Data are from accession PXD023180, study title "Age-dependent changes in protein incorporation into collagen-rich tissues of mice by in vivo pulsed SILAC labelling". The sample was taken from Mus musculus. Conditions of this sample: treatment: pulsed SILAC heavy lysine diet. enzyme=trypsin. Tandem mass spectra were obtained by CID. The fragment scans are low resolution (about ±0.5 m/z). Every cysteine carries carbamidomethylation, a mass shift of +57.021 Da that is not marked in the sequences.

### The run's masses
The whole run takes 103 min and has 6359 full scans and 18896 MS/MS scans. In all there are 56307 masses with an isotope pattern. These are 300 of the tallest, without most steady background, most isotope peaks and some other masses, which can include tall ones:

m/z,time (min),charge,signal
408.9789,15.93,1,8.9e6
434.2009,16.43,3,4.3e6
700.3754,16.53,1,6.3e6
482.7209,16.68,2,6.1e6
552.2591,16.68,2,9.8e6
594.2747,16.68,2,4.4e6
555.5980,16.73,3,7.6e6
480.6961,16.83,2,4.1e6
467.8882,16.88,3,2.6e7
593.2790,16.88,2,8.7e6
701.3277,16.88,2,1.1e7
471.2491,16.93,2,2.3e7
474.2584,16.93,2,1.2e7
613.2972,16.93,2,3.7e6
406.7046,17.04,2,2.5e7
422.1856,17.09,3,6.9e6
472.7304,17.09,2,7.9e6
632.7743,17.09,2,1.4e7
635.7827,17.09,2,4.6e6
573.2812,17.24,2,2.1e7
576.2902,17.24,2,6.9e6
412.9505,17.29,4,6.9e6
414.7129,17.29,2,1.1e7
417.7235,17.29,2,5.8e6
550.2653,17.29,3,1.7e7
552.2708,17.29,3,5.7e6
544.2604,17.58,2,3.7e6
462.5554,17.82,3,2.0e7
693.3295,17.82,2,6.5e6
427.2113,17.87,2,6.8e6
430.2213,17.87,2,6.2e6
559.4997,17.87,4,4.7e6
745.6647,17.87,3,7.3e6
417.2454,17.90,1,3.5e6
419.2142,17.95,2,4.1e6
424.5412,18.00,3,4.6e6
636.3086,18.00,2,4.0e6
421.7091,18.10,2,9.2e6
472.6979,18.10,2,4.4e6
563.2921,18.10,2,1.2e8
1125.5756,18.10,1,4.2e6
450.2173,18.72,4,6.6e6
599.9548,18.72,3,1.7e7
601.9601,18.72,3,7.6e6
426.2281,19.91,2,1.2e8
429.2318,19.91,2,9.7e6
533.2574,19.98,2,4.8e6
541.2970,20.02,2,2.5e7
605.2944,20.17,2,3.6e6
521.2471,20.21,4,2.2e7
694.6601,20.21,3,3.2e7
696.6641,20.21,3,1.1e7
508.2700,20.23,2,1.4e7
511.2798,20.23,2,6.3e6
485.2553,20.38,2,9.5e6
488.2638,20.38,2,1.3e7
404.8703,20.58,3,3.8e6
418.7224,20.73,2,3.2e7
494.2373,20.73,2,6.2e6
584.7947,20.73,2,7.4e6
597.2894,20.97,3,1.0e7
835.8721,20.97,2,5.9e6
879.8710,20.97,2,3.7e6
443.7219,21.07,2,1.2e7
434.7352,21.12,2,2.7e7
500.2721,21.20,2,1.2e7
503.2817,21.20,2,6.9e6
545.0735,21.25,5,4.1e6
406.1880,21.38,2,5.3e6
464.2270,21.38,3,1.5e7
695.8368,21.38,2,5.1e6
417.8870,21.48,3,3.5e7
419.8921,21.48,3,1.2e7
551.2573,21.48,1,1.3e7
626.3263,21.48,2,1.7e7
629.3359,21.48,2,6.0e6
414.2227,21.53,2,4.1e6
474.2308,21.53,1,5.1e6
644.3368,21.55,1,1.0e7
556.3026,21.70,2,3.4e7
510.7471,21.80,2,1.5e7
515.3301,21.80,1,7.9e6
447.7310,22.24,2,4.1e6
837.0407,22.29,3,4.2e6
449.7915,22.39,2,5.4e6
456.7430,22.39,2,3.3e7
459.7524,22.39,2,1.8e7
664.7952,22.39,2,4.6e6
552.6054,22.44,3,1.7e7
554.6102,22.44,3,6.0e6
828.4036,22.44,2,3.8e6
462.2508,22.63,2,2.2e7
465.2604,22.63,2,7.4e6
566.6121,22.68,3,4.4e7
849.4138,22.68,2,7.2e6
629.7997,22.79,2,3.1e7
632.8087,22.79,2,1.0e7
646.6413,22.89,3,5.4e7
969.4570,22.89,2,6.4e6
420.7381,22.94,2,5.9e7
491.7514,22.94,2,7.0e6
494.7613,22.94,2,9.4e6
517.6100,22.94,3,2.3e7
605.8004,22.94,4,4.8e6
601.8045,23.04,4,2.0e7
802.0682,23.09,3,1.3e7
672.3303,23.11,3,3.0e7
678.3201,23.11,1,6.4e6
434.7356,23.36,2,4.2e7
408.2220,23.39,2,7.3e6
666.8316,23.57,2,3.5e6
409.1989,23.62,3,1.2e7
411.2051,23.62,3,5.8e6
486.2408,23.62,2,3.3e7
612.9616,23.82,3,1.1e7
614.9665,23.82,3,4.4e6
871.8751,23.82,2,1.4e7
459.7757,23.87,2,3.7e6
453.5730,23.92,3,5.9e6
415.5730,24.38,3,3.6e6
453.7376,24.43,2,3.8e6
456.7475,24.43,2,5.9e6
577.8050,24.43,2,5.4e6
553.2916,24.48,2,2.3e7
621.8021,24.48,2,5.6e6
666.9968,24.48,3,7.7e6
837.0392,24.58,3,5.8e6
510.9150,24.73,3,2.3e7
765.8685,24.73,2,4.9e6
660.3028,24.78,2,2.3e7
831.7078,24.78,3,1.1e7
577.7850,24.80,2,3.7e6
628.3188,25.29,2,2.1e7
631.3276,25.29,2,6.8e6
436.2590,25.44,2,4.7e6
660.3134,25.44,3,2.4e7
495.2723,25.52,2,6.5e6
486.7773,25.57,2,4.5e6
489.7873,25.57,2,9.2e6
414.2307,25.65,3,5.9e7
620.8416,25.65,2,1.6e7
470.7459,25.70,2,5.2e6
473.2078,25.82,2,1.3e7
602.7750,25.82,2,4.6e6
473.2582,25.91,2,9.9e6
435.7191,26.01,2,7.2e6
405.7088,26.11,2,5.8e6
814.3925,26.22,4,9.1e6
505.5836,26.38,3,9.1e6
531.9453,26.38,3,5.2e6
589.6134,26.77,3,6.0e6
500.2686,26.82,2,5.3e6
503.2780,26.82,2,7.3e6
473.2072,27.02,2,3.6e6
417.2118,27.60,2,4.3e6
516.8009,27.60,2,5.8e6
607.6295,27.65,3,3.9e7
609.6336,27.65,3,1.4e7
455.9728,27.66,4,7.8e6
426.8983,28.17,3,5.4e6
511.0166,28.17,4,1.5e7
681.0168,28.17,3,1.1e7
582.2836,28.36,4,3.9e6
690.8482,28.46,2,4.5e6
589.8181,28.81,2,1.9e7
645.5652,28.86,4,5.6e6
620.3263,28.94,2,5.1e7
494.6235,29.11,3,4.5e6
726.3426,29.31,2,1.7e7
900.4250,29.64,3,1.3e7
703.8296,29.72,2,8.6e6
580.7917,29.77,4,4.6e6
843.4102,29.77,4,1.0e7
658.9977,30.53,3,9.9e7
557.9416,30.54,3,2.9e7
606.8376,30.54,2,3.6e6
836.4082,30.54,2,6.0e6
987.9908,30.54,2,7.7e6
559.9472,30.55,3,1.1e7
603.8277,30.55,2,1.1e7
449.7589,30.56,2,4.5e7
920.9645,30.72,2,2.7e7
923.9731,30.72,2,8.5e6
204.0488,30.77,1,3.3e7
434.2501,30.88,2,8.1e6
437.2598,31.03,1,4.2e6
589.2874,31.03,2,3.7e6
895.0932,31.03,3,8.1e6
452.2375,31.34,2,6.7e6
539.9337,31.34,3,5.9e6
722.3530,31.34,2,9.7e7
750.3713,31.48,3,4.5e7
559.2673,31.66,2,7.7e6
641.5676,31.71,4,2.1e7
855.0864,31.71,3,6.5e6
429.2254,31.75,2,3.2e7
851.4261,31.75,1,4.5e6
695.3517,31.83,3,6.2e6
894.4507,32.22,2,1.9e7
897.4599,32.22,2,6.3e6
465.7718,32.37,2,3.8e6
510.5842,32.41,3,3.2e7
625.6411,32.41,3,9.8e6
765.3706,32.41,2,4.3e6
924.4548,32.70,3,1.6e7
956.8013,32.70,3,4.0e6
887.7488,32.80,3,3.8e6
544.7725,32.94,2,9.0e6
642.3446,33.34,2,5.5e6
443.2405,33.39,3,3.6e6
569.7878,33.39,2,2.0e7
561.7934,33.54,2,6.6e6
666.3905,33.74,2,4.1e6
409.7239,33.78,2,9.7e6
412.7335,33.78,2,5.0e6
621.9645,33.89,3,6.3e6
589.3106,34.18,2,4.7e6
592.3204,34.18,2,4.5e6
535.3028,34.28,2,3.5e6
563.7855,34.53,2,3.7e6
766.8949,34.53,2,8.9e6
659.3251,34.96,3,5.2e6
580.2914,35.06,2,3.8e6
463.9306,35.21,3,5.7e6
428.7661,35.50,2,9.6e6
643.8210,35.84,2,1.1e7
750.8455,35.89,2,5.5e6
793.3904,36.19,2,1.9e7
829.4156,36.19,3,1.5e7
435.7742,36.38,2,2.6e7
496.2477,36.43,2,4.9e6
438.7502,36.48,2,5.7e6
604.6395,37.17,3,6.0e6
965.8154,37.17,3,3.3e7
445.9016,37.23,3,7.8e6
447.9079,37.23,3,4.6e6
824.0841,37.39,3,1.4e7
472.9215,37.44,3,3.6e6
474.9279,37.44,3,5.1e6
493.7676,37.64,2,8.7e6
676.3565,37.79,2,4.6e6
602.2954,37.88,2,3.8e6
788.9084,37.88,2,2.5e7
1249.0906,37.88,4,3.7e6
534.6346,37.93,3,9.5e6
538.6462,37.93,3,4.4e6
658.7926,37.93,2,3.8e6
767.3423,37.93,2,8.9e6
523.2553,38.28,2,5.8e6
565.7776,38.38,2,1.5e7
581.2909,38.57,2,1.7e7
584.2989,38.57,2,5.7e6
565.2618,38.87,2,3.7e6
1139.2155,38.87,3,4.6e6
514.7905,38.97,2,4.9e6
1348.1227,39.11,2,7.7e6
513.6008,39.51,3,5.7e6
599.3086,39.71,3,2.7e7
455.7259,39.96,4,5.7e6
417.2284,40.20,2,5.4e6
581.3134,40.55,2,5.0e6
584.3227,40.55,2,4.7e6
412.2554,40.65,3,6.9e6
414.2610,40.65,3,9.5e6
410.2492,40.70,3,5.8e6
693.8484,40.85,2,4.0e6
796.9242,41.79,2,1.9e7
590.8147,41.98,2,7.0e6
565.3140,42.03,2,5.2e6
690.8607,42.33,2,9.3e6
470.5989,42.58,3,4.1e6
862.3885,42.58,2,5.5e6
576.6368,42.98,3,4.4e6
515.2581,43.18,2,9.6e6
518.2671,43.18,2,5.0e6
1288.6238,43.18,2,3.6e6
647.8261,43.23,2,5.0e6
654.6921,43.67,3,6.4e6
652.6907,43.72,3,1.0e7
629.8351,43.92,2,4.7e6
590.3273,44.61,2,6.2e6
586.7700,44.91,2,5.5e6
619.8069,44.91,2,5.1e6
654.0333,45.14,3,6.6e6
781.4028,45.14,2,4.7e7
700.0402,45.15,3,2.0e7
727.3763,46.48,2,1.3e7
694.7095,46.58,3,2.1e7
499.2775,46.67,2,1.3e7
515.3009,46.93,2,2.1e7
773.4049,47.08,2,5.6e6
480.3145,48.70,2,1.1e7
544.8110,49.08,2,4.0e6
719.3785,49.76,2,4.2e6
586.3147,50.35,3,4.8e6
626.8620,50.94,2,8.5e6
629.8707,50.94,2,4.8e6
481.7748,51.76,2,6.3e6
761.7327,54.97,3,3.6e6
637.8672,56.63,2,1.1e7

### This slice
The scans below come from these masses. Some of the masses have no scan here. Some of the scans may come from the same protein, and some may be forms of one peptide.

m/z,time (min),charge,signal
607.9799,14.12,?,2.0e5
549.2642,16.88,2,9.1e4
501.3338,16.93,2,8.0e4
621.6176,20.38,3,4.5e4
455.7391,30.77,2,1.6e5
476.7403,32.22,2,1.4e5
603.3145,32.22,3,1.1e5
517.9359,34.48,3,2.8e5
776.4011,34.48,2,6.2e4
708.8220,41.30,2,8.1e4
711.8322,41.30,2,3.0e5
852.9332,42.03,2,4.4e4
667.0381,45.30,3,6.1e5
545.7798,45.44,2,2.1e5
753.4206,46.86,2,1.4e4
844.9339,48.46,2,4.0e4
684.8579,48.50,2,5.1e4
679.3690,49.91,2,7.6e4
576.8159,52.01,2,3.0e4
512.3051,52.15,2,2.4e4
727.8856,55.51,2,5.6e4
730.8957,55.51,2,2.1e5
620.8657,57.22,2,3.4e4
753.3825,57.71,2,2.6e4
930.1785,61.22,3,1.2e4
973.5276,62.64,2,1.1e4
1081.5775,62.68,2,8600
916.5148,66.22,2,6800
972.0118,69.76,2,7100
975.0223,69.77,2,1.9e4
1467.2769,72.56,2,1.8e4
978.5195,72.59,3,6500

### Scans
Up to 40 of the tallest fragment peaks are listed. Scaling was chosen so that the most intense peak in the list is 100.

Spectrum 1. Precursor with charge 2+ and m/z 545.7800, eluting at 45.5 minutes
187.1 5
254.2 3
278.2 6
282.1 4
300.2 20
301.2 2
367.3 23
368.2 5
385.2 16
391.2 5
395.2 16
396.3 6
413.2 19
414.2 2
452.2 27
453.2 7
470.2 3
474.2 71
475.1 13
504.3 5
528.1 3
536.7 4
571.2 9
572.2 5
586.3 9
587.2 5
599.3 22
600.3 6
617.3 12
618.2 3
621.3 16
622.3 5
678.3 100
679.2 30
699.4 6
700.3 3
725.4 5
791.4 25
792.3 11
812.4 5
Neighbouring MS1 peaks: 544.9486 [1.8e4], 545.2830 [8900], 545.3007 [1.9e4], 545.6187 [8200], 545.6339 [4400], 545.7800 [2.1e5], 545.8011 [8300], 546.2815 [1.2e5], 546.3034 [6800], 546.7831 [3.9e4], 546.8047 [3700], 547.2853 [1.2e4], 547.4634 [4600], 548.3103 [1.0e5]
Peak assignments:
mz,ion
474.2,y4+
621.3,y5+
678.3,y6+
791.4,y7+
187.1,b2+
300.2,b3+
413.2,b4+
470.2,b5+
617.3,b6+
282.1,b3-H2O+
395.2,b4-H2O+
452.2,b5-H2O+
599.3,b6-H2O+
385.2,a4+
414.2,b4+ 13C
453.2,b5-H2O+ 13C
475.1,y4+ 13C
600.3,b6-H2O+ 13C
618.2,b6+ 13C
622.3,y5+ 13C
679.2,y6+ 13C
792.3,y7+ 13C
Best hit: EGLIGFP(ox)GER
Assignment confidence: 0.70
Protein: Collagen alpha-1(VII) chain (Col7a1, Q63870), if the peptide is right

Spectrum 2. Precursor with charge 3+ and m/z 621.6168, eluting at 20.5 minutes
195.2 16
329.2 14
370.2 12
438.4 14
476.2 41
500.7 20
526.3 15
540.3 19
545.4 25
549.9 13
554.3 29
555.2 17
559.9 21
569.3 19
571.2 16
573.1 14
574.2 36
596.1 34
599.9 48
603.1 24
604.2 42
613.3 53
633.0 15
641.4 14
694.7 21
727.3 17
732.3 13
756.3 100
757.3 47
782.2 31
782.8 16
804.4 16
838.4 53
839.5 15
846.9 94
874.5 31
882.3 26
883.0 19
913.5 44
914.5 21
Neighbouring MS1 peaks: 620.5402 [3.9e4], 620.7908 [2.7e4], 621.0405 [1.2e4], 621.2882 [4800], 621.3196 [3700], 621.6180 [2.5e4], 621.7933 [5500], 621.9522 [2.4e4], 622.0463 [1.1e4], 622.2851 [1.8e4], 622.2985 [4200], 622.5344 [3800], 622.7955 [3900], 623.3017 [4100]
Peak assignments: none made
Best hit: no reliable match

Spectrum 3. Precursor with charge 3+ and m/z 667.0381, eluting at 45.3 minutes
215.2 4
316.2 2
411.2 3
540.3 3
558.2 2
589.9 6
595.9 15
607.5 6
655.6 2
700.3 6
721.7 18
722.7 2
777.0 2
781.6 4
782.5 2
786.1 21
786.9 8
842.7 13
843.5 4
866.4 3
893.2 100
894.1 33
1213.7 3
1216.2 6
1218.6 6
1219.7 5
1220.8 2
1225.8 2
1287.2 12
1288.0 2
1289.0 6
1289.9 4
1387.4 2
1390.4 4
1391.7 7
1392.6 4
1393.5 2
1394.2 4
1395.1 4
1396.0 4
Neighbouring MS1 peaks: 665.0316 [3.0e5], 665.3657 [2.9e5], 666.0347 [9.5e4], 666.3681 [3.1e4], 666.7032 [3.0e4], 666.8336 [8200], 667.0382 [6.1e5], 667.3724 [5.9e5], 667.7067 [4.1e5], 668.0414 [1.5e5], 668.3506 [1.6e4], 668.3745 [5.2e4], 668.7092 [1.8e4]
Peak assignments:
mz,ion
700.3,y6+
1213.7,y11+
607.5,y11++
721.7,y13++
786.1,y14++
842.7,y15++
893.2,y16++
595.9,y16+++
215.2,b2+
316.2,b3+
558.2,b5+
777.0,y14-H2O++
411.2,b4-H2O+
540.3,b5-H2O+
Best hit: TITLEVEPSDTIENVK(+6)AK(+6)
Assignment confidence: 0.90
Protein: Ubiquitin-ribosomal protein eS31 fusion protein (Rps27a, P62983) (or a close relative)

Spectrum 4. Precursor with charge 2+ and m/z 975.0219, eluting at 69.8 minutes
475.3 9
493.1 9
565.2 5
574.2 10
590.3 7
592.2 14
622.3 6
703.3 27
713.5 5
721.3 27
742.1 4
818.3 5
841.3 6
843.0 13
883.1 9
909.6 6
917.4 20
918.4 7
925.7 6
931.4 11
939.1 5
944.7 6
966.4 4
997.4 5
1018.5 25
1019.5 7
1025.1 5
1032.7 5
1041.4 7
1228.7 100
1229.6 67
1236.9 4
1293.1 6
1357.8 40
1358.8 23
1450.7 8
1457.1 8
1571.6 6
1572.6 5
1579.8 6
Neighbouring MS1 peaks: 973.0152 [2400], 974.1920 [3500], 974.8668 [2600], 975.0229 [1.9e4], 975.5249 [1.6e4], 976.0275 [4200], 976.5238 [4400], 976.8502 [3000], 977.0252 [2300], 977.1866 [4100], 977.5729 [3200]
Peak assignments:
mz,ion
713.5,y6+
917.4,y8+
1018.5,y9+
1228.7,y11+
1357.8,y12+
1571.6,y14+
843.0,y15++
493.1,b4+
592.2,b5+
721.3,b6+
818.3,b7+
931.4,b8+
1450.7,b13+
475.3,b4-H2O+
574.2,b5-H2O+
703.3,b6-H2O+
918.4,y8+ 13C
1019.5,y9+ 13C
1229.6,y11+ 13C
1358.8,y12+ 13C
1572.6,y14+ 13C
Best hit: TYLDVEPITGFTLQFAK(+6)
Assignment confidence: 0.99
Protein: Platelet glycoprotein 4 (Cd36, Q08857)

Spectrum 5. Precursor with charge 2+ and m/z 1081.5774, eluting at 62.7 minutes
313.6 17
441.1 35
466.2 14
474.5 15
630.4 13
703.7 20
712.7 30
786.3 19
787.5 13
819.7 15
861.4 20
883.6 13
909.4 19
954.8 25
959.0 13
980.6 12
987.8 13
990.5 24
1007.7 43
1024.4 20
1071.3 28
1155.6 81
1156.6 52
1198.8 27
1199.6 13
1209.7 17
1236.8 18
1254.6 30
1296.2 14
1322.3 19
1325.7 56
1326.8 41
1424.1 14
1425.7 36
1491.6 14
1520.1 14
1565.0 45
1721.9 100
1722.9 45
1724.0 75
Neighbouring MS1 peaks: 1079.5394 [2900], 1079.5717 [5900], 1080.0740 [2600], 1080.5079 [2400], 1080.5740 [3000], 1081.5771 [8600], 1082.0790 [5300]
Peak assignments:
mz,ion
466.2,y4+
1155.6,y11+
1254.6,y12+
1325.7,y13+
1721.9,y17+
861.4,y17++
441.1,b4+
1007.7,b10+
1236.8,b13+
1024.4,y9-NH3+
990.5,b10-NH3+
1156.6,y11+ 13C
1326.8,y13+ 13C
1722.9,y17+ 13C
Best hit: QNVVPTVVAVGGDVDMDVLTK(+6)
Assignment confidence: 0.90
Protein: Collagen alpha-2(VI) chain (Col6a2, Q02788)

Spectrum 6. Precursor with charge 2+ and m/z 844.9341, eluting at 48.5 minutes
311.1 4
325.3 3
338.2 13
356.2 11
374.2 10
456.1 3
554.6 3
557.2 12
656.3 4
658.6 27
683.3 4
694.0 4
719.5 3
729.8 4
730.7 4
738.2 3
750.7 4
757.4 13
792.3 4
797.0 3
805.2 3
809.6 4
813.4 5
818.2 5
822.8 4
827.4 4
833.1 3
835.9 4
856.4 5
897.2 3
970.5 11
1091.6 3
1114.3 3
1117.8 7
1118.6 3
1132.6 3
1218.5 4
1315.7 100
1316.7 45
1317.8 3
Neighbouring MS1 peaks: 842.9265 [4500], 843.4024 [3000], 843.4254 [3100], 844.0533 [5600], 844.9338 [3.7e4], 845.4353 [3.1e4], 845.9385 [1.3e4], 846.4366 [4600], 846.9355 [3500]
Peak assignments:
mz,ion
325.3,y3+
456.1,y4+
557.2,y5+
656.3,y6+
757.4,y7+
856.4,y8+
970.5,y9+
1218.5,y11+
1315.7,y12+
658.6,y12++
694.0,y13++
374.2,b5+
1132.6,b12+
356.2,b5-H2O+
835.9,p-H2O++
1316.7,y12+ 13C
Best hit: STGGAPTFNVTVTMTAK(+6)
Assignment confidence: 0.99
Protein: Profilin-1 (Pfn1, P62962)

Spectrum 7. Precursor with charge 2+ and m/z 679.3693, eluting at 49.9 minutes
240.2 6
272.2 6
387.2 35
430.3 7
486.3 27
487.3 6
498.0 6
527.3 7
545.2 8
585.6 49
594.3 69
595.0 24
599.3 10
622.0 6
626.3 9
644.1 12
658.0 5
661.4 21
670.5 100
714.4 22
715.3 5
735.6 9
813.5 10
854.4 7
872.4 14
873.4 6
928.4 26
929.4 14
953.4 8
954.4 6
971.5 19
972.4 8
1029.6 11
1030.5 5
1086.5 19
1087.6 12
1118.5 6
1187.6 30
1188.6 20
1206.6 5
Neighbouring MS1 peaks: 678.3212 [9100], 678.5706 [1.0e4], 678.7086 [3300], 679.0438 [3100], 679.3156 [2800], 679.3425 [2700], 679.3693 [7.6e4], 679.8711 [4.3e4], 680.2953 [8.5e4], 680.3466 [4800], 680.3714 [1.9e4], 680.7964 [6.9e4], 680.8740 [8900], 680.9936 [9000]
Peak assignments:
mz,ion
240.2,y2+
387.2,y3+
486.3,y4+
599.3,y5+
714.4,y6+
813.5,y7+
928.4,y8+
1029.6,y9+
1086.5,y10+
1187.6,y11+
594.3,y11++
272.2,b3+
430.3,b5+
545.2,b6+
872.4,b9+
971.5,b10+
1118.5,b11+
527.3,b6-H2O+
626.3,b7-H2O+
854.4,b9-H2O+
953.4,b10-H2O+
644.1,y12++ or b7+
670.5,p-H2O++
487.3,y4+ 13C
715.3,y6+ 13C
873.4,b9+ 13C
929.4,y8+ 13C
954.4,b10-H2O+ 13C
972.4,b10+ 13C
1030.5,y9+ 13C
1087.6,y10+ 13C
1188.6,y11+ 13C
Best hit: AVTGTDVDIVFSK(+6)
Assignment confidence: 0.99
Protein: Tubulin polymerization-promoting protein family member 3 (Tppp3, Q9CRB6)

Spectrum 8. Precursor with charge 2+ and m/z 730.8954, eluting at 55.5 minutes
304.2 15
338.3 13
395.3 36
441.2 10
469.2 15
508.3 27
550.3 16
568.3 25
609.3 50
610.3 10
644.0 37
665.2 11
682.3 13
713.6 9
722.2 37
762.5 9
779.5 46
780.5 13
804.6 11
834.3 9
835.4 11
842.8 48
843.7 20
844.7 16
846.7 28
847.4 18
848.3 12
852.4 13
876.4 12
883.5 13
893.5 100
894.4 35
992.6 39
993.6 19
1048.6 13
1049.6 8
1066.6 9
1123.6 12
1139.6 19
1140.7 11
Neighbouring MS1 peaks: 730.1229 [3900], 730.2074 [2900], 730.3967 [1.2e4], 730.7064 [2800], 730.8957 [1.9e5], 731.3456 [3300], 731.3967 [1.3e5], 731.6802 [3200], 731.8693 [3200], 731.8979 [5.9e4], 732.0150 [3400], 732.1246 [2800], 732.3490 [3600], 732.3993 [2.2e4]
Peak assignments:
mz,ion
338.3,y3+
395.3,y4+
508.3,y5+
609.3,y6+
779.5,y8+
893.5,y9+
992.6,y10+
1139.6,y11+
644.0,y12++
469.2,b4+
568.3,b5+
682.3,b6+
852.4,b8+
1066.6,b10+
1123.6,b11+
876.4,y9-NH3+
304.2,b3-H2O+
550.3,b5-H2O+
665.2,b6-NH3+
834.3,b8-H2O+
835.4,b8-NH3+
1048.6,b10-H2O+
441.2,a4+
610.3,y6+ 13C
780.5,y8+ 13C
894.4,y9+ 13C
993.6,y10+ 13C
1049.6,b10-H2O+ 13C
1140.7,y11+ 13C
Best hit: SSFFVNGLTLGGQK(+6)
Assignment confidence: 0.99
Protein: Profilin-1 (Pfn1, P62962)

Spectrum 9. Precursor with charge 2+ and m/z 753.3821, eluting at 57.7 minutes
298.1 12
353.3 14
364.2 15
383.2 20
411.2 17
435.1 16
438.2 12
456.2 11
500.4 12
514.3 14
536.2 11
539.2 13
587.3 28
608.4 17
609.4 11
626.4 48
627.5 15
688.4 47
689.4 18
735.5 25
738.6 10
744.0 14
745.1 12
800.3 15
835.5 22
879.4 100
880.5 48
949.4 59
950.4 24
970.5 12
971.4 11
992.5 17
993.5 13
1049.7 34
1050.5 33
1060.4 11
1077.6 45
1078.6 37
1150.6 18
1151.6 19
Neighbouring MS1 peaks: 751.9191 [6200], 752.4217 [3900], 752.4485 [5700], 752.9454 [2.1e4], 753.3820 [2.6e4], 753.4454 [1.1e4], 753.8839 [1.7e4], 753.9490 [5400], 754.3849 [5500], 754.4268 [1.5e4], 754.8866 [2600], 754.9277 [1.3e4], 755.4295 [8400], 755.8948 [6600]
Peak assignments:
mz,ion
353.3,y3+
500.4,y4+
587.3,y5+
688.4,y6+
835.5,y7+
949.4,y8+
1077.6,y9+
298.1,b3-H2O+
411.2,b4-H2O+
800.3,b7-H2O+
539.2,b5-H2O+ or y9++
689.4,y6+ 13C
950.4,y8+ 13C
1078.6,y9+ 13C
Best hit: EADIQNFTSFISK(+6)
Assignment confidence: 0.99
Protein: Enoyl-CoA delta isomerase 1, mitochondrial (Eci1, P42125)

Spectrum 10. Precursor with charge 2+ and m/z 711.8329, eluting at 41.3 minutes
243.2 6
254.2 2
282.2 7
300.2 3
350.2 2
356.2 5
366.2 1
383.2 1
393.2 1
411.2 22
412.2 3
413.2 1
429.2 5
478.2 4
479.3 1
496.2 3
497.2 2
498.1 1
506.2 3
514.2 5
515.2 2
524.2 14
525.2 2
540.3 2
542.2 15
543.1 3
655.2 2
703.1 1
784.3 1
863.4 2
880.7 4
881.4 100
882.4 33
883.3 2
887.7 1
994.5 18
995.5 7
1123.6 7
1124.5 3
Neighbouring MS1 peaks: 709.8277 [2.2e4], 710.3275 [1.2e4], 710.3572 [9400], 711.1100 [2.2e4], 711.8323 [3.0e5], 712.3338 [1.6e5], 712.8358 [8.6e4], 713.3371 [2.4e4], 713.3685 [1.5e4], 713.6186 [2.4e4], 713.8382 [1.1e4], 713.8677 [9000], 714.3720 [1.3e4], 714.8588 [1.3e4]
Peak assignments:
mz,ion
540.3,y4+
881.4,y7+
994.5,y8+
300.2,b3+
429.2,b4+
542.2,b5+
863.4,y7-H2O+
524.2,b5-H2O+
514.2,a5+
411.2,y3+ or b4-H2O+
525.2,b5-H2O+ 13C
543.1,b5+ 13C
882.4,y7+ 13C
995.5,y8+ 13C
Best hit: EGLELPEDEEEK(+6)
Assignment confidence: 0.99
Protein: Heat shock protein HSP 90-beta (Hsp90ab1, P11499) (or a close relative)

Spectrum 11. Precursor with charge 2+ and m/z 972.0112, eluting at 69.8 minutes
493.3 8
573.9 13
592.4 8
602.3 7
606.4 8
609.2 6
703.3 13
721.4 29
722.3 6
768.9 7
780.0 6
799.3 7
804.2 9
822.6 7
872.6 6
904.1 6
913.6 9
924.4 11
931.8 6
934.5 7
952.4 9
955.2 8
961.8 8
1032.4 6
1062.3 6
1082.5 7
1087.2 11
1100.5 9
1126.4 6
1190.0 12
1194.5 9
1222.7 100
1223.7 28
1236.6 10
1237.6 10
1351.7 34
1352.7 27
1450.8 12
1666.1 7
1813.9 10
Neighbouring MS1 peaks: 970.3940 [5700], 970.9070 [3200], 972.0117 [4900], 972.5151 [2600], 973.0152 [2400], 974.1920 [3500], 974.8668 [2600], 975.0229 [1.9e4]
Relative to scan 4, this peptide measures about 6.02 Da lighter. Recurring here: that scan's b5+ and b6+. Shifted by that mass: that scan's y11+ to 1222.7, y12+ to 1351.7.
Peak assignments:
mz,ion
606.4,y5+
1222.7,y11+
1351.7,y12+
592.4,b5+
721.4,b6+
1236.6,b11+
703.3,b6-H2O+
913.6,b8-H2O+
1450.8,y13+ or b13+
722.3,b6+ 13C
1223.7,y11+ 13C
1352.7,y12+ 13C
Best hit: TYLDVEPITGFTLQFAK
Assignment confidence: 0.99
Protein: Platelet glycoprotein 4 (Cd36, Q08857)

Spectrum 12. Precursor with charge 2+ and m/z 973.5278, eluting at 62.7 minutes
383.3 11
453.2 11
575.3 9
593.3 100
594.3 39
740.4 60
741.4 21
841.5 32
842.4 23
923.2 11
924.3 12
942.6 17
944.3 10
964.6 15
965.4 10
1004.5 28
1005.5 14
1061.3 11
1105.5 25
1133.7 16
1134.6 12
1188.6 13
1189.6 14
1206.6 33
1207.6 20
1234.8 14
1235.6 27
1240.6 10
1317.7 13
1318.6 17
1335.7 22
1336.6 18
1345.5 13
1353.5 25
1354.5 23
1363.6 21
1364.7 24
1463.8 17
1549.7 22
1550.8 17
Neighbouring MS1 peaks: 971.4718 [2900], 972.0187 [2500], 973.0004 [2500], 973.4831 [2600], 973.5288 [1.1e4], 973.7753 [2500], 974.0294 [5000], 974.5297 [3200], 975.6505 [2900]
Peak assignments:
mz,ion
383.3,y3+
593.3,y5+
740.4,y6+
841.5,y7+
1004.5,y8+
1363.6,y11+
1549.7,y13+
942.6,b9+
1105.5,b10+
1206.6,b11+
575.3,y5-H2O+
1345.5,y11-H2O+
1188.6,b11-H2O+
1335.7,b12-H2O+
964.6,p-H2O++
594.3,y5+ 13C
741.4,y6+ 13C
1005.5,y8+ 13C
1207.6,b11+ 13C
1336.6,b12-H2O+ 13C
1550.8,y13+ 13C
Best hit: VLALSVETEYTFPLTEK(+6)
Assignment confidence: 0.99
Protein: Large ribosomal subunit protein uL10 (Rplp0, P14869)

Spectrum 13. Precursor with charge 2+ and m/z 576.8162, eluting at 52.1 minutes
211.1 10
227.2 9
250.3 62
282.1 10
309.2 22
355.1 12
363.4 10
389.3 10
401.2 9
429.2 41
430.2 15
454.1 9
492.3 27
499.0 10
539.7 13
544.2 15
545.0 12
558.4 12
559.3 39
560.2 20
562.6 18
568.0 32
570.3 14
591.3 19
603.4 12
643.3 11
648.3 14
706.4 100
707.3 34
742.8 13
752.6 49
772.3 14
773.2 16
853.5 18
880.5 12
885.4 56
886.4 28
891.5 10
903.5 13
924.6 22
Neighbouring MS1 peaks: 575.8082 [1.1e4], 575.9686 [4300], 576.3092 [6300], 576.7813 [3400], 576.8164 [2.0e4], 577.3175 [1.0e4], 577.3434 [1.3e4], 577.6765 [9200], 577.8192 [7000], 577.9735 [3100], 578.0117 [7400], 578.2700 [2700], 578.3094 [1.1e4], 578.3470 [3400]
Peak assignments:
mz,ion
250.3,y2+
363.4,y3+
492.3,y4+
591.3,y5+
706.4,y6+
853.5,y7+
924.6,y8+
903.5,b8+
211.1,b2-H2O+
282.1,b3-H2O+
429.2,b4-H2O+
544.2,b5-H2O+
643.3,b6-H2O+
772.3,b7-H2O+
885.4,b8-H2O+
568.0,p-H2O++
430.2,b4-H2O+ 13C
707.3,y6+ 13C
886.4,b8-H2O+ 13C
Best hit: EVAFDVEIPK(+6)
Assignment confidence: 0.99
Protein: Inter-alpha-trypsin inhibitor heavy chain H1 (Itih1, Q61702)

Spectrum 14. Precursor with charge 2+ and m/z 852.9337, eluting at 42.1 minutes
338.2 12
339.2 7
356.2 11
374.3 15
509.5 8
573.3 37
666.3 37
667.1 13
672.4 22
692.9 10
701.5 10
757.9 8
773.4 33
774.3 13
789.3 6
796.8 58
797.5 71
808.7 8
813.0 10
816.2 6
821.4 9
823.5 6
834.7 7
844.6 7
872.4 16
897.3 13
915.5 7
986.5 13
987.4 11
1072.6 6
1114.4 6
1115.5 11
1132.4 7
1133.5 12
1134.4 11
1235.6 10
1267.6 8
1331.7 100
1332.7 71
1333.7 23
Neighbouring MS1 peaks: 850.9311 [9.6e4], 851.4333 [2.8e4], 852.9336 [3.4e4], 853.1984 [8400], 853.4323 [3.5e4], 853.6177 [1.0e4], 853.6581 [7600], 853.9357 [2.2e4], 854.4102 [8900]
Compared with scan 6, this peptide measures about 16.00 Da heavier. The peaks in common include that scan's b5+ and b12+. Moved by the same mass: scan 6's y5+ to 573.3, y6+ to 672.4, y7+ to 773.4, y8+ to 872.4, y9+ to 986.5.
Peak assignments:
mz,ion
573.3,y5+
672.4,y6+
773.4,y7+
872.4,y8+
986.5,y9+
1133.5,y10+
1331.7,y12+
666.3,y12++
374.3,b5+
1132.4,b12+
692.9,y13-H2O++
356.2,b5-H2O+
816.2,b9-NH3+
915.5,b10-NH3+
1115.5,b12-NH3+ or y10-H2O+
774.3,y7+ 13C
1332.7,y12+ 13C
Best hit: STGGAPTFNVTVTM(ox)TAK(+6)
Assignment confidence: 0.99
Protein: Profilin-1 (Pfn1, P62962)

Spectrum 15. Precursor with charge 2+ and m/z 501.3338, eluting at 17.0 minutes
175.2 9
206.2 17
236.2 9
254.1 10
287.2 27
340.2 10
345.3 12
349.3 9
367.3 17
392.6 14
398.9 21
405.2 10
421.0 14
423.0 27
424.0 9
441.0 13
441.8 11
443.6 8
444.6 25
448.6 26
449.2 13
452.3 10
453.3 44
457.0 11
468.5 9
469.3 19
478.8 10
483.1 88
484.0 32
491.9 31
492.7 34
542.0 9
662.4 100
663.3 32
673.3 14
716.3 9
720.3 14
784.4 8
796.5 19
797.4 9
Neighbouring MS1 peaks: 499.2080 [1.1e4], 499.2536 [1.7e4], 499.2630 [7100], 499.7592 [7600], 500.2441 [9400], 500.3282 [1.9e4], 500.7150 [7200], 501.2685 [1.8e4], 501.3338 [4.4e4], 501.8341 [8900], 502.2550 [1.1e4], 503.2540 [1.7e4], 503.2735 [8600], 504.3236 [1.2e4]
Peak assignments:
mz,ion
662.4,y8+
796.5,y9+
398.9,y9++
206.2,b2+
340.2,b3+
492.7,p-H2O++
663.3,y8+ 13C
797.4,y9+ 13C
Best hit: AK(+6)K(+6)PAAAAGAK(+6)
Assignment confidence: 0.25
Protein: Histone H1.3 (H1-3, P43277) (or a close relative), if the peptide is right

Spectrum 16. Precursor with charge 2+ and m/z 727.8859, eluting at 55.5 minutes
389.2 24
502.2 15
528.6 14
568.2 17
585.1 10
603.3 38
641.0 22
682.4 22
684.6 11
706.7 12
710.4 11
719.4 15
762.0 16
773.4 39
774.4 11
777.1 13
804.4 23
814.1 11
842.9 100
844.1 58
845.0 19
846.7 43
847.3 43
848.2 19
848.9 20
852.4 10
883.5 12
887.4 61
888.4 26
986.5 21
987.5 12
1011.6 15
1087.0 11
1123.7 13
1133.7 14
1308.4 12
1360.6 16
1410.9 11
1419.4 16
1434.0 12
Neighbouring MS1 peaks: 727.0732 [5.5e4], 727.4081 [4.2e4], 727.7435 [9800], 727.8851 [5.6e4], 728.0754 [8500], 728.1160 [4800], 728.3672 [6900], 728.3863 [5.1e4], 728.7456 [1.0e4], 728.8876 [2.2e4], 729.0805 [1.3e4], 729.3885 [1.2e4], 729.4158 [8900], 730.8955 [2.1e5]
Against scan 8, the neutral mass is about 6.02 Da lighter. Recurring here: scan 8's b5+, b6+ and b8+. Shifted by that mass: scan 8's y4+ to 389.2, y5+ to 502.2, y6+ to 603.3, y8+ to 773.4, y9+ to 887.4.
Peak assignments:
mz,ion
389.2,y4+
502.2,y5+
603.3,y6+
773.4,y8+
887.4,y9+
986.5,y10+
1133.7,y11+
641.0,y12++
684.6,y13++
568.2,b5+
682.4,b6+
852.4,b8+
774.4,y8+ 13C
888.4,y9+ 13C
987.5,y10+ 13C
Best hit: SSFFVNGLTLGGQK
Assignment confidence: 0.99
Protein: Profilin-1 (Pfn1, P62962)

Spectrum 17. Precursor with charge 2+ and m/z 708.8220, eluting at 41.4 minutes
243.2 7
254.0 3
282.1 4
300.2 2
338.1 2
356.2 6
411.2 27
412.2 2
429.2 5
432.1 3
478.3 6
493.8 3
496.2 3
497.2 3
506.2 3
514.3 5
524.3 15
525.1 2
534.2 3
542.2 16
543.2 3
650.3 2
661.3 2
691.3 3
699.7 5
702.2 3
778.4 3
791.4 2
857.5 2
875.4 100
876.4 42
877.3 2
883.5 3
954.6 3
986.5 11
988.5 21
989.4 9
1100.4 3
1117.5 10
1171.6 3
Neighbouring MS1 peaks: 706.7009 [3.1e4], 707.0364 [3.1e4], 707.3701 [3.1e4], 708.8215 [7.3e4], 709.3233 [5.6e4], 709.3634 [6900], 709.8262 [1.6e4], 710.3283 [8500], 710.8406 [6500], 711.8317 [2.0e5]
Compared with scan 10, the neutral mass is about 6.02 Da lighter. Recurring here: scan 10's b3+, b4+ and b5+. Shifted by that mass: that scan's y4+ to 534.2, y7+ to 875.4, y8+ to 988.5.
Peak assignments:
mz,ion
534.2,y4+
778.4,y6+
875.4,y7+
988.5,y8+
1117.5,y9+
300.2,b3+
429.2,b4+
542.2,b5+
883.5,b8+
1100.4,y9-NH3+
282.1,b3-H2O+
411.2,b4-H2O+
524.3,b5-H2O+
514.3,a5+
412.2,b4-H2O+ 13C
525.1,b5-H2O+ 13C
543.2,b5+ 13C
876.4,y7+ 13C
989.4,y8+ 13C
Best hit: EGLELPEDEEEK
Assignment confidence: 0.90
Protein: Heat shock protein HSP 90-beta (Hsp90ab1, P11499) (or a close relative)

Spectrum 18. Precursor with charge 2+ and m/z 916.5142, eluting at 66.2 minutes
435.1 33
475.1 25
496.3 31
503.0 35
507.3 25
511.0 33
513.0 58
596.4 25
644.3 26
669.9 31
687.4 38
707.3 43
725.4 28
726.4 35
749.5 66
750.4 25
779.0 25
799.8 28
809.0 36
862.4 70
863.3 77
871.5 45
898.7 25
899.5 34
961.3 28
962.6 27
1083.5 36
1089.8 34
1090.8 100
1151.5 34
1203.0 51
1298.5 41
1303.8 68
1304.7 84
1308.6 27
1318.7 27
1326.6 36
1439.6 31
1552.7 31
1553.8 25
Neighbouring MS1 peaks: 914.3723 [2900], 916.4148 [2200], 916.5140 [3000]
Peak assignments:
mz,ion
507.3,y4+
749.5,y6+
862.4,y7+
961.3,y8+
1089.8,y9+
1203.0,y10+
1303.8,y11+
871.5,b8+
1083.5,b10+
725.4,b7-H2O+
726.4,b7-NH3+
1308.6,b12-NH3+
750.4,y6+ 13C
Best hit: ENDAVTIQVLNQLIQK(+6)
Assignment confidence: 0.90
Protein: Vacuolar protein sorting-associated protein 35 (Vps35, Q9EQH3)

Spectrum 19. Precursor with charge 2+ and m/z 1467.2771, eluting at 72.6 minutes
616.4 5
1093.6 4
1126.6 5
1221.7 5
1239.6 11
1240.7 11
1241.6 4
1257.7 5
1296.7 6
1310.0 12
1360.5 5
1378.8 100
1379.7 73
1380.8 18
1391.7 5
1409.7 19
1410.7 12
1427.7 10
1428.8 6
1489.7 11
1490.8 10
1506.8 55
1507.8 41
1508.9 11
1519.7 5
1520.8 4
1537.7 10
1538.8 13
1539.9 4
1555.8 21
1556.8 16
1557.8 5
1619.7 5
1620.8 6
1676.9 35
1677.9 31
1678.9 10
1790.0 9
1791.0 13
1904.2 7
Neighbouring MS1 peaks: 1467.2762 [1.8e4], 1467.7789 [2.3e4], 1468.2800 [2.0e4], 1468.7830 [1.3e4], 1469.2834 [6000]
Peak assignments:
mz,ion
616.4,y6+
1093.6,y10+
1378.8,y13+
1506.8,y14+
1676.9,y16+
1790.0,y17+
1310.0,y25++
1360.5,y26++
1257.7,b12+
1427.7,b14+
1555.8,b15+
1489.7,y14-NH3+
1126.6,b11-H2O+
1239.6,b12-H2O+
1296.7,b13-H2O+
1409.7,b14-H2O+
1537.7,b15-H2O+
1538.8,b15-NH3+
1240.7,b12-H2O+ 13C
1379.7,y13+ 13C
1410.7,b14-H2O+ 13C
1428.8,b14+ 13C
1490.8,y14-NH3+ 13C
1507.8,y14+ 13C
1539.9,b15-NH3+ 13C
1556.8,b15+ 13C
1677.9,y16+ 13C
Best hit: TLTPDSTVTDILGLQPSTSYQVAVSALR
Assignment confidence: 0.90
Protein: Collagen alpha-1(VII) chain (Col7a1, Q63870)

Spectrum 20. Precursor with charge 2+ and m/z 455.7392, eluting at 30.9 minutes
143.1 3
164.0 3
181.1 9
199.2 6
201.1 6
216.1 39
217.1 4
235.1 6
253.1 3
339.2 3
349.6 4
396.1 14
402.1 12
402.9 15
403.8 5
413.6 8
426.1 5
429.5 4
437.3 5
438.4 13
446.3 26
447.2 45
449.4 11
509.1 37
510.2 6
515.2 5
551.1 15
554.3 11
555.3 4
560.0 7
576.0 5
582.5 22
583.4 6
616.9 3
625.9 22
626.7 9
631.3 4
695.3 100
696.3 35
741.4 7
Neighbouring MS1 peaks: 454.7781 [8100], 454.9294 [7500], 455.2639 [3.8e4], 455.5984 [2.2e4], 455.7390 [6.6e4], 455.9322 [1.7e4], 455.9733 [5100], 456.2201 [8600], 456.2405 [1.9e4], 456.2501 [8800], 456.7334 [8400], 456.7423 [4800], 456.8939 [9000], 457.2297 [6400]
Peak assignments:
mz,ion
396.1,y3+
509.1,y4+
695.3,y5+
216.1,b2+
402.1,b3+
515.2,b4+
199.2,b2-NH3+
741.4,b6-NH3+
447.2,p-H2O++
510.2,y4+ 13C
696.3,y5+ 13C
Best hit: SQWLNEK(+6)
Assignment confidence: 0.90
Protein: Glutathione S-transferase Mu 1 (Gstm1, P10649) (or a close relative)

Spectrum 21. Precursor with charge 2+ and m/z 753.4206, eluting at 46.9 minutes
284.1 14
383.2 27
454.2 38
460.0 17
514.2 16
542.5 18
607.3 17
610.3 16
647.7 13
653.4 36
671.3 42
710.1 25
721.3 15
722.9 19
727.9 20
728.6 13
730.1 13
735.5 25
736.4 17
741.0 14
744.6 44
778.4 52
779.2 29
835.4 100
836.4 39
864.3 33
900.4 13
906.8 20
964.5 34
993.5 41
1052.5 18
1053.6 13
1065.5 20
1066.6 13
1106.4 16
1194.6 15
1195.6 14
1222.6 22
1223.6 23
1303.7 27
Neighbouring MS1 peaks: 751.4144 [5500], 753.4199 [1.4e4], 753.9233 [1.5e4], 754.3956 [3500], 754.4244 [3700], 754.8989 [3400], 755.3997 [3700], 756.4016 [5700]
Peak assignments:
mz,ion
284.1,y2+
383.2,y3+
454.2,y4+
610.3,y6+
778.4,y8+
835.4,y9+
964.5,y10+
1065.5,y11+
1194.6,y12+
671.3,b6+
1052.5,b11+
1222.6,b13+
653.4,b6-H2O+
744.6,p-H2O++
779.2,y8+ 13C
836.4,y9+ 13C
1053.6,b11+ 13C
1066.6,y11+ 13C
1195.6,y12+ 13C
Best hit: VLVETEGPAGVAVMK(+6)
Assignment confidence: 0.99
Protein: Enoyl-CoA delta isomerase 1, mitochondrial (Eci1, P42125)

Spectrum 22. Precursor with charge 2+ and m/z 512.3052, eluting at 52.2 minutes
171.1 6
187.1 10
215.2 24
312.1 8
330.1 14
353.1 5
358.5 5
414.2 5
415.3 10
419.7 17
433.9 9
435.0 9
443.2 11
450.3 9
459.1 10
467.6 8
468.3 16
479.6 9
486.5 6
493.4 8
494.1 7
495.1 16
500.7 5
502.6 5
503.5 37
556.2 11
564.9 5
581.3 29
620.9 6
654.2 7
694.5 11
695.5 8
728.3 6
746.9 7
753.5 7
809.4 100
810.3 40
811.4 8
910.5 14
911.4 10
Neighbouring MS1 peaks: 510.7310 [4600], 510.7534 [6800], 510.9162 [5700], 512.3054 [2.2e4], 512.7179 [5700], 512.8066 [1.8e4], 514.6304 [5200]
Peak assignments:
mz,ion
353.1,y3+
468.3,y4+
581.3,y5+
694.5,y6+
809.4,y7+
910.5,y8+
215.2,b2+
330.1,b3+
443.2,b4+
556.2,b5+
450.3,y4-H2O+
312.1,b3-H2O+
187.1,a2+
415.3,a4+
503.5,p-H2O++
810.3,y7+ 13C
911.4,y8+ 13C
Best hit: ITDILDSIK(+6)
Assignment confidence: 0.99
Protein: Carbonic anhydrase 13 (Ca13, Q9D6N1)

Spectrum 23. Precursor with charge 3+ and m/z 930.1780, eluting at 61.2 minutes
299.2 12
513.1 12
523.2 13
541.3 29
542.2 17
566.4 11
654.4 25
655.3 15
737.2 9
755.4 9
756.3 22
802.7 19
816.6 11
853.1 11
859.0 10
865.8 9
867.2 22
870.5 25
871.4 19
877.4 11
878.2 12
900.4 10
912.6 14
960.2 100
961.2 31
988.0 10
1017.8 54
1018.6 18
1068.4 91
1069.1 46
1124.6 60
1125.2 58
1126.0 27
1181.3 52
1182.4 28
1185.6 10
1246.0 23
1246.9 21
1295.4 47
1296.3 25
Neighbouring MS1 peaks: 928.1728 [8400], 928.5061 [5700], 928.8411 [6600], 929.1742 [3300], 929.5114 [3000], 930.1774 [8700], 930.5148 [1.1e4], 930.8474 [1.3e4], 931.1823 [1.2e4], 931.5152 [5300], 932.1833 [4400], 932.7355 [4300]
Peak assignments:
mz,ion
802.7,y15++
867.2,y16++
960.2,y18++
1017.8,y19++
1068.4,y20++
1124.6,y21++
1181.3,y22++
1246.0,y23++
1295.4,y24++
299.2,b3+
541.3,b5+
654.4,b6+
755.4,b7+
870.5,b8+
1185.6,b11+
523.2,b5-H2O+
Best hit: AQVEIITDGEEPAEMIQVLGPK(+6)PALK(+6)
Assignment confidence: 0.90
Protein: Macrophage-capping protein (Capg, P24452)

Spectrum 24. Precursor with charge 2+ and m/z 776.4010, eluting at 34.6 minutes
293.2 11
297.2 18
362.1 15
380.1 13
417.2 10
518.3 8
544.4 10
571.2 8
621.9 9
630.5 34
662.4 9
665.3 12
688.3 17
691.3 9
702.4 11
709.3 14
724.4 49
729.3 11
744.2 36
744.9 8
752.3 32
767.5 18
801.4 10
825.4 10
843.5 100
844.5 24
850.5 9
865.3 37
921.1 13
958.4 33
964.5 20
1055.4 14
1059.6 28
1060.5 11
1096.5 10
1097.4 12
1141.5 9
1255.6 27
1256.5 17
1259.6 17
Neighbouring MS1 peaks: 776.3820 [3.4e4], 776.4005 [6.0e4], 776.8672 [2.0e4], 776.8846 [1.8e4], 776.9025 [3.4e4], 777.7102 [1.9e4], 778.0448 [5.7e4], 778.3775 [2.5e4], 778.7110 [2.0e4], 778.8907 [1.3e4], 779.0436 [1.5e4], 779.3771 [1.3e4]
Peak assignments:
mz,ion
297.2,y3+
843.5,y8+
958.4,y9+
1059.6,y10+
1259.6,y12+
630.5,y12++
293.2,b2+
380.1,b3+
709.3,b6+
1255.6,b11+
362.1,b3-H2O+
691.3,b6-H2O+
767.5,p-H2O++
844.5,y8+ 13C
1060.5,y10+ 13C
1256.5,b11+ 13C
Best hit: YESLTDPSK(+6)LDSGK(+6)
Assignment confidence: 0.99
Protein: Heat shock protein HSP 90-beta (Hsp90ab1, P11499) (or a close relative)

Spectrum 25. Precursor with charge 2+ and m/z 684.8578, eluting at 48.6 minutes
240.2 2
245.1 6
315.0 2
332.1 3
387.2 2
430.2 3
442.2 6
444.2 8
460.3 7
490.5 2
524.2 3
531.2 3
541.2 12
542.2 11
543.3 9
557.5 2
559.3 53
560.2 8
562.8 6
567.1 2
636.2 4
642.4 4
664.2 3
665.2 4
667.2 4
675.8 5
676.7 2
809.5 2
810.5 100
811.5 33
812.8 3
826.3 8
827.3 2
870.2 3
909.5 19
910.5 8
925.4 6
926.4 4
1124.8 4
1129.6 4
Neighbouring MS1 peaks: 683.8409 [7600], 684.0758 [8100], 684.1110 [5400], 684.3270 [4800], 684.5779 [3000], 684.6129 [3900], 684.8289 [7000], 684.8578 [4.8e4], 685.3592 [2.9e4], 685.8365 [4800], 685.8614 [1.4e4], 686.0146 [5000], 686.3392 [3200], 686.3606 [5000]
Peak assignments:
mz,ion
240.2,y2+
387.2,y3+
444.2,y4+
642.4,y6+
810.5,y8+
909.5,y9+
1124.8,y11+
562.8,y11++
245.1,b2+
332.1,b3+
460.3,b4+
559.3,b5+
826.3,b8+
925.4,b9+
1129.6,b11+
442.2,b4-H2O+
541.2,b5-H2O+
531.2,a5+
560.2,b5+ 13C
811.5,y8+ 13C
827.3,b8+ 13C
910.5,y9+ 13C
926.4,b9+ 13C
Best hit: DESQVPAVVGFSK(+6)
Assignment confidence: 0.99
Protein: Nidogen-1 (Nid1, P10493)

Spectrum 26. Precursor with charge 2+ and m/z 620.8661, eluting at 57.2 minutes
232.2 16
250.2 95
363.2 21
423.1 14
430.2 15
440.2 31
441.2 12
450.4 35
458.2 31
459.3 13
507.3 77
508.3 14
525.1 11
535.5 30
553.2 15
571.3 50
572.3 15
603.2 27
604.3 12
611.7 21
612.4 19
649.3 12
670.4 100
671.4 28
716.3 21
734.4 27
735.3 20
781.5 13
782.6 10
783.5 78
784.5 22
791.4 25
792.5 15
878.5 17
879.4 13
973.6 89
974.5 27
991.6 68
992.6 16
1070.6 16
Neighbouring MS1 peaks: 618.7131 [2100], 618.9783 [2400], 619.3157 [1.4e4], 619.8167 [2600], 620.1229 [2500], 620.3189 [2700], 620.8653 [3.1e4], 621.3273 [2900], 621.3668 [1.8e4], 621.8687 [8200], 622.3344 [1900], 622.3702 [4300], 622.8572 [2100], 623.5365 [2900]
Peak assignments:
mz,ion
250.2,y2+
363.2,y3+
450.4,y4+
507.3,y5+
670.4,y6+
783.5,y7+
458.2,b5+
571.3,b6+
734.4,b7+
791.4,b8+
878.5,b9+
991.6,b10+
232.2,y2-H2O+
440.2,b5-H2O+
553.2,b6-H2O+
716.3,b7-H2O+
973.6,b10-H2O+
430.2,a5+
1070.6,y10+ or b11-H2O+
611.7,p-H2O++
441.2,b5-H2O+ 13C
459.3,b5+ 13C
508.3,y5+ 13C
572.3,b6+ 13C
671.4,y6+ 13C
784.5,y7+ 13C
792.5,b8+ 13C
974.5,b10-H2O+ 13C
992.6,b10+ 13C
Best hit: GLSSLLYGSIPK(+6)
Assignment confidence: 0.99
Protein: Tricarboxylate transport protein, mitochondrial (Slc25a1, Q8JZU2)

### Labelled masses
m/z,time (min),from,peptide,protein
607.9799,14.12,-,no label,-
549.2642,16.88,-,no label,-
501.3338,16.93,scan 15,AK(+6)K(+6)PAAAAGAK(+6) (only a guess),"H1-3 (or a close relative), if the peptide is right"
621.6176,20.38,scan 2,no label,-
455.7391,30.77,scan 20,SQWLNEK(+6),Gstm1 (or a close relative)
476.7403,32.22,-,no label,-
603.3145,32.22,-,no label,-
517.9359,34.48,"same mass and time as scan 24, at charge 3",YESLTDPSK(+6)LDSGK(+6),Hsp90ab1 (or a close relative)
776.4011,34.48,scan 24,YESLTDPSK(+6)LDSGK(+6),Hsp90ab1 (or a close relative)
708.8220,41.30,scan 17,EGLELPEDEEEK,Hsp90ab1 (or a close relative)
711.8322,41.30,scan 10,EGLELPEDEEEK(+6),Hsp90ab1 (or a close relative)
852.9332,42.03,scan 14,STGGAPTFNVTVTM(ox)TAK(+6),Pfn1
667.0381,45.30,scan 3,TITLEVEPSDTIENVK(+6)AK(+6),Rps27a (or a close relative)
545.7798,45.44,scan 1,EGLIGFP(ox)GER (uncertain),"Col7a1, if the peptide is right"
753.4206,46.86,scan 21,VLVETEGPAGVAVMK(+6),Eci1
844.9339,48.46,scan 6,STGGAPTFNVTVTMTAK(+6),Pfn1
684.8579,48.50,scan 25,DESQVPAVVGFSK(+6),Nid1
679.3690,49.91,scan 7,AVTGTDVDIVFSK(+6),Tppp3
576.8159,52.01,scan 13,EVAFDVEIPK(+6),Itih1
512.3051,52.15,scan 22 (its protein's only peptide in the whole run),ITDILDSIK(+6),Ca13 (rests on one peptide)
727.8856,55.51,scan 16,SSFFVNGLTLGGQK,Pfn1
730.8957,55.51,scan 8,SSFFVNGLTLGGQK(+6),Pfn1
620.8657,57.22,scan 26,GLSSLLYGSIPK(+6),Slc25a1
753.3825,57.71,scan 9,EADIQNFTSFISK(+6),Eci1
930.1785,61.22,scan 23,AQVEIITDGEEPAEMIQVLGPK(+6)PALK(+6),Capg
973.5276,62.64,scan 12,VLALSVETEYTFPLTEK(+6),Rplp0
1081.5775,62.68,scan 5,QNVVPTVVAVGGDVDMDVLTK(+6),Col6a2
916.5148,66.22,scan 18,ENDAVTIQVLNQLIQK(+6),Vps35
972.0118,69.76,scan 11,TYLDVEPITGFTLQFAK,Cd36
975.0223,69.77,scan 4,TYLDVEPITGFTLQFAK(+6),Cd36
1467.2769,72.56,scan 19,TLTPDSTVTDILGLQPSTSYQVAVSALR,Col7a1
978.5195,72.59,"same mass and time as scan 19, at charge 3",TLTPDSTVTDILGLQPSTSYQVAVSALR,Col7a1

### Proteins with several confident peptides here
- Scans 6, 8, 14 and 16: 2 peptides of Profilin-1 (Pfn1, P62962). These scans cover residues 57-70 and 92-108 of its 140 residues.
- Scans 9 and 21: 2 peptides of Enoyl-CoA delta isomerase 1, mitochondrial (Eci1, P42125). These scans cover residues 34-48 and 258-270 of its 289 residues.
- Scans 10, 17 and 24: 2 peptides of Heat shock protein HSP 90-beta (Hsp90ab1, P11499). These scans cover residues 56-69 and 539-550 of its 724 residues. Each could also come from a close relative.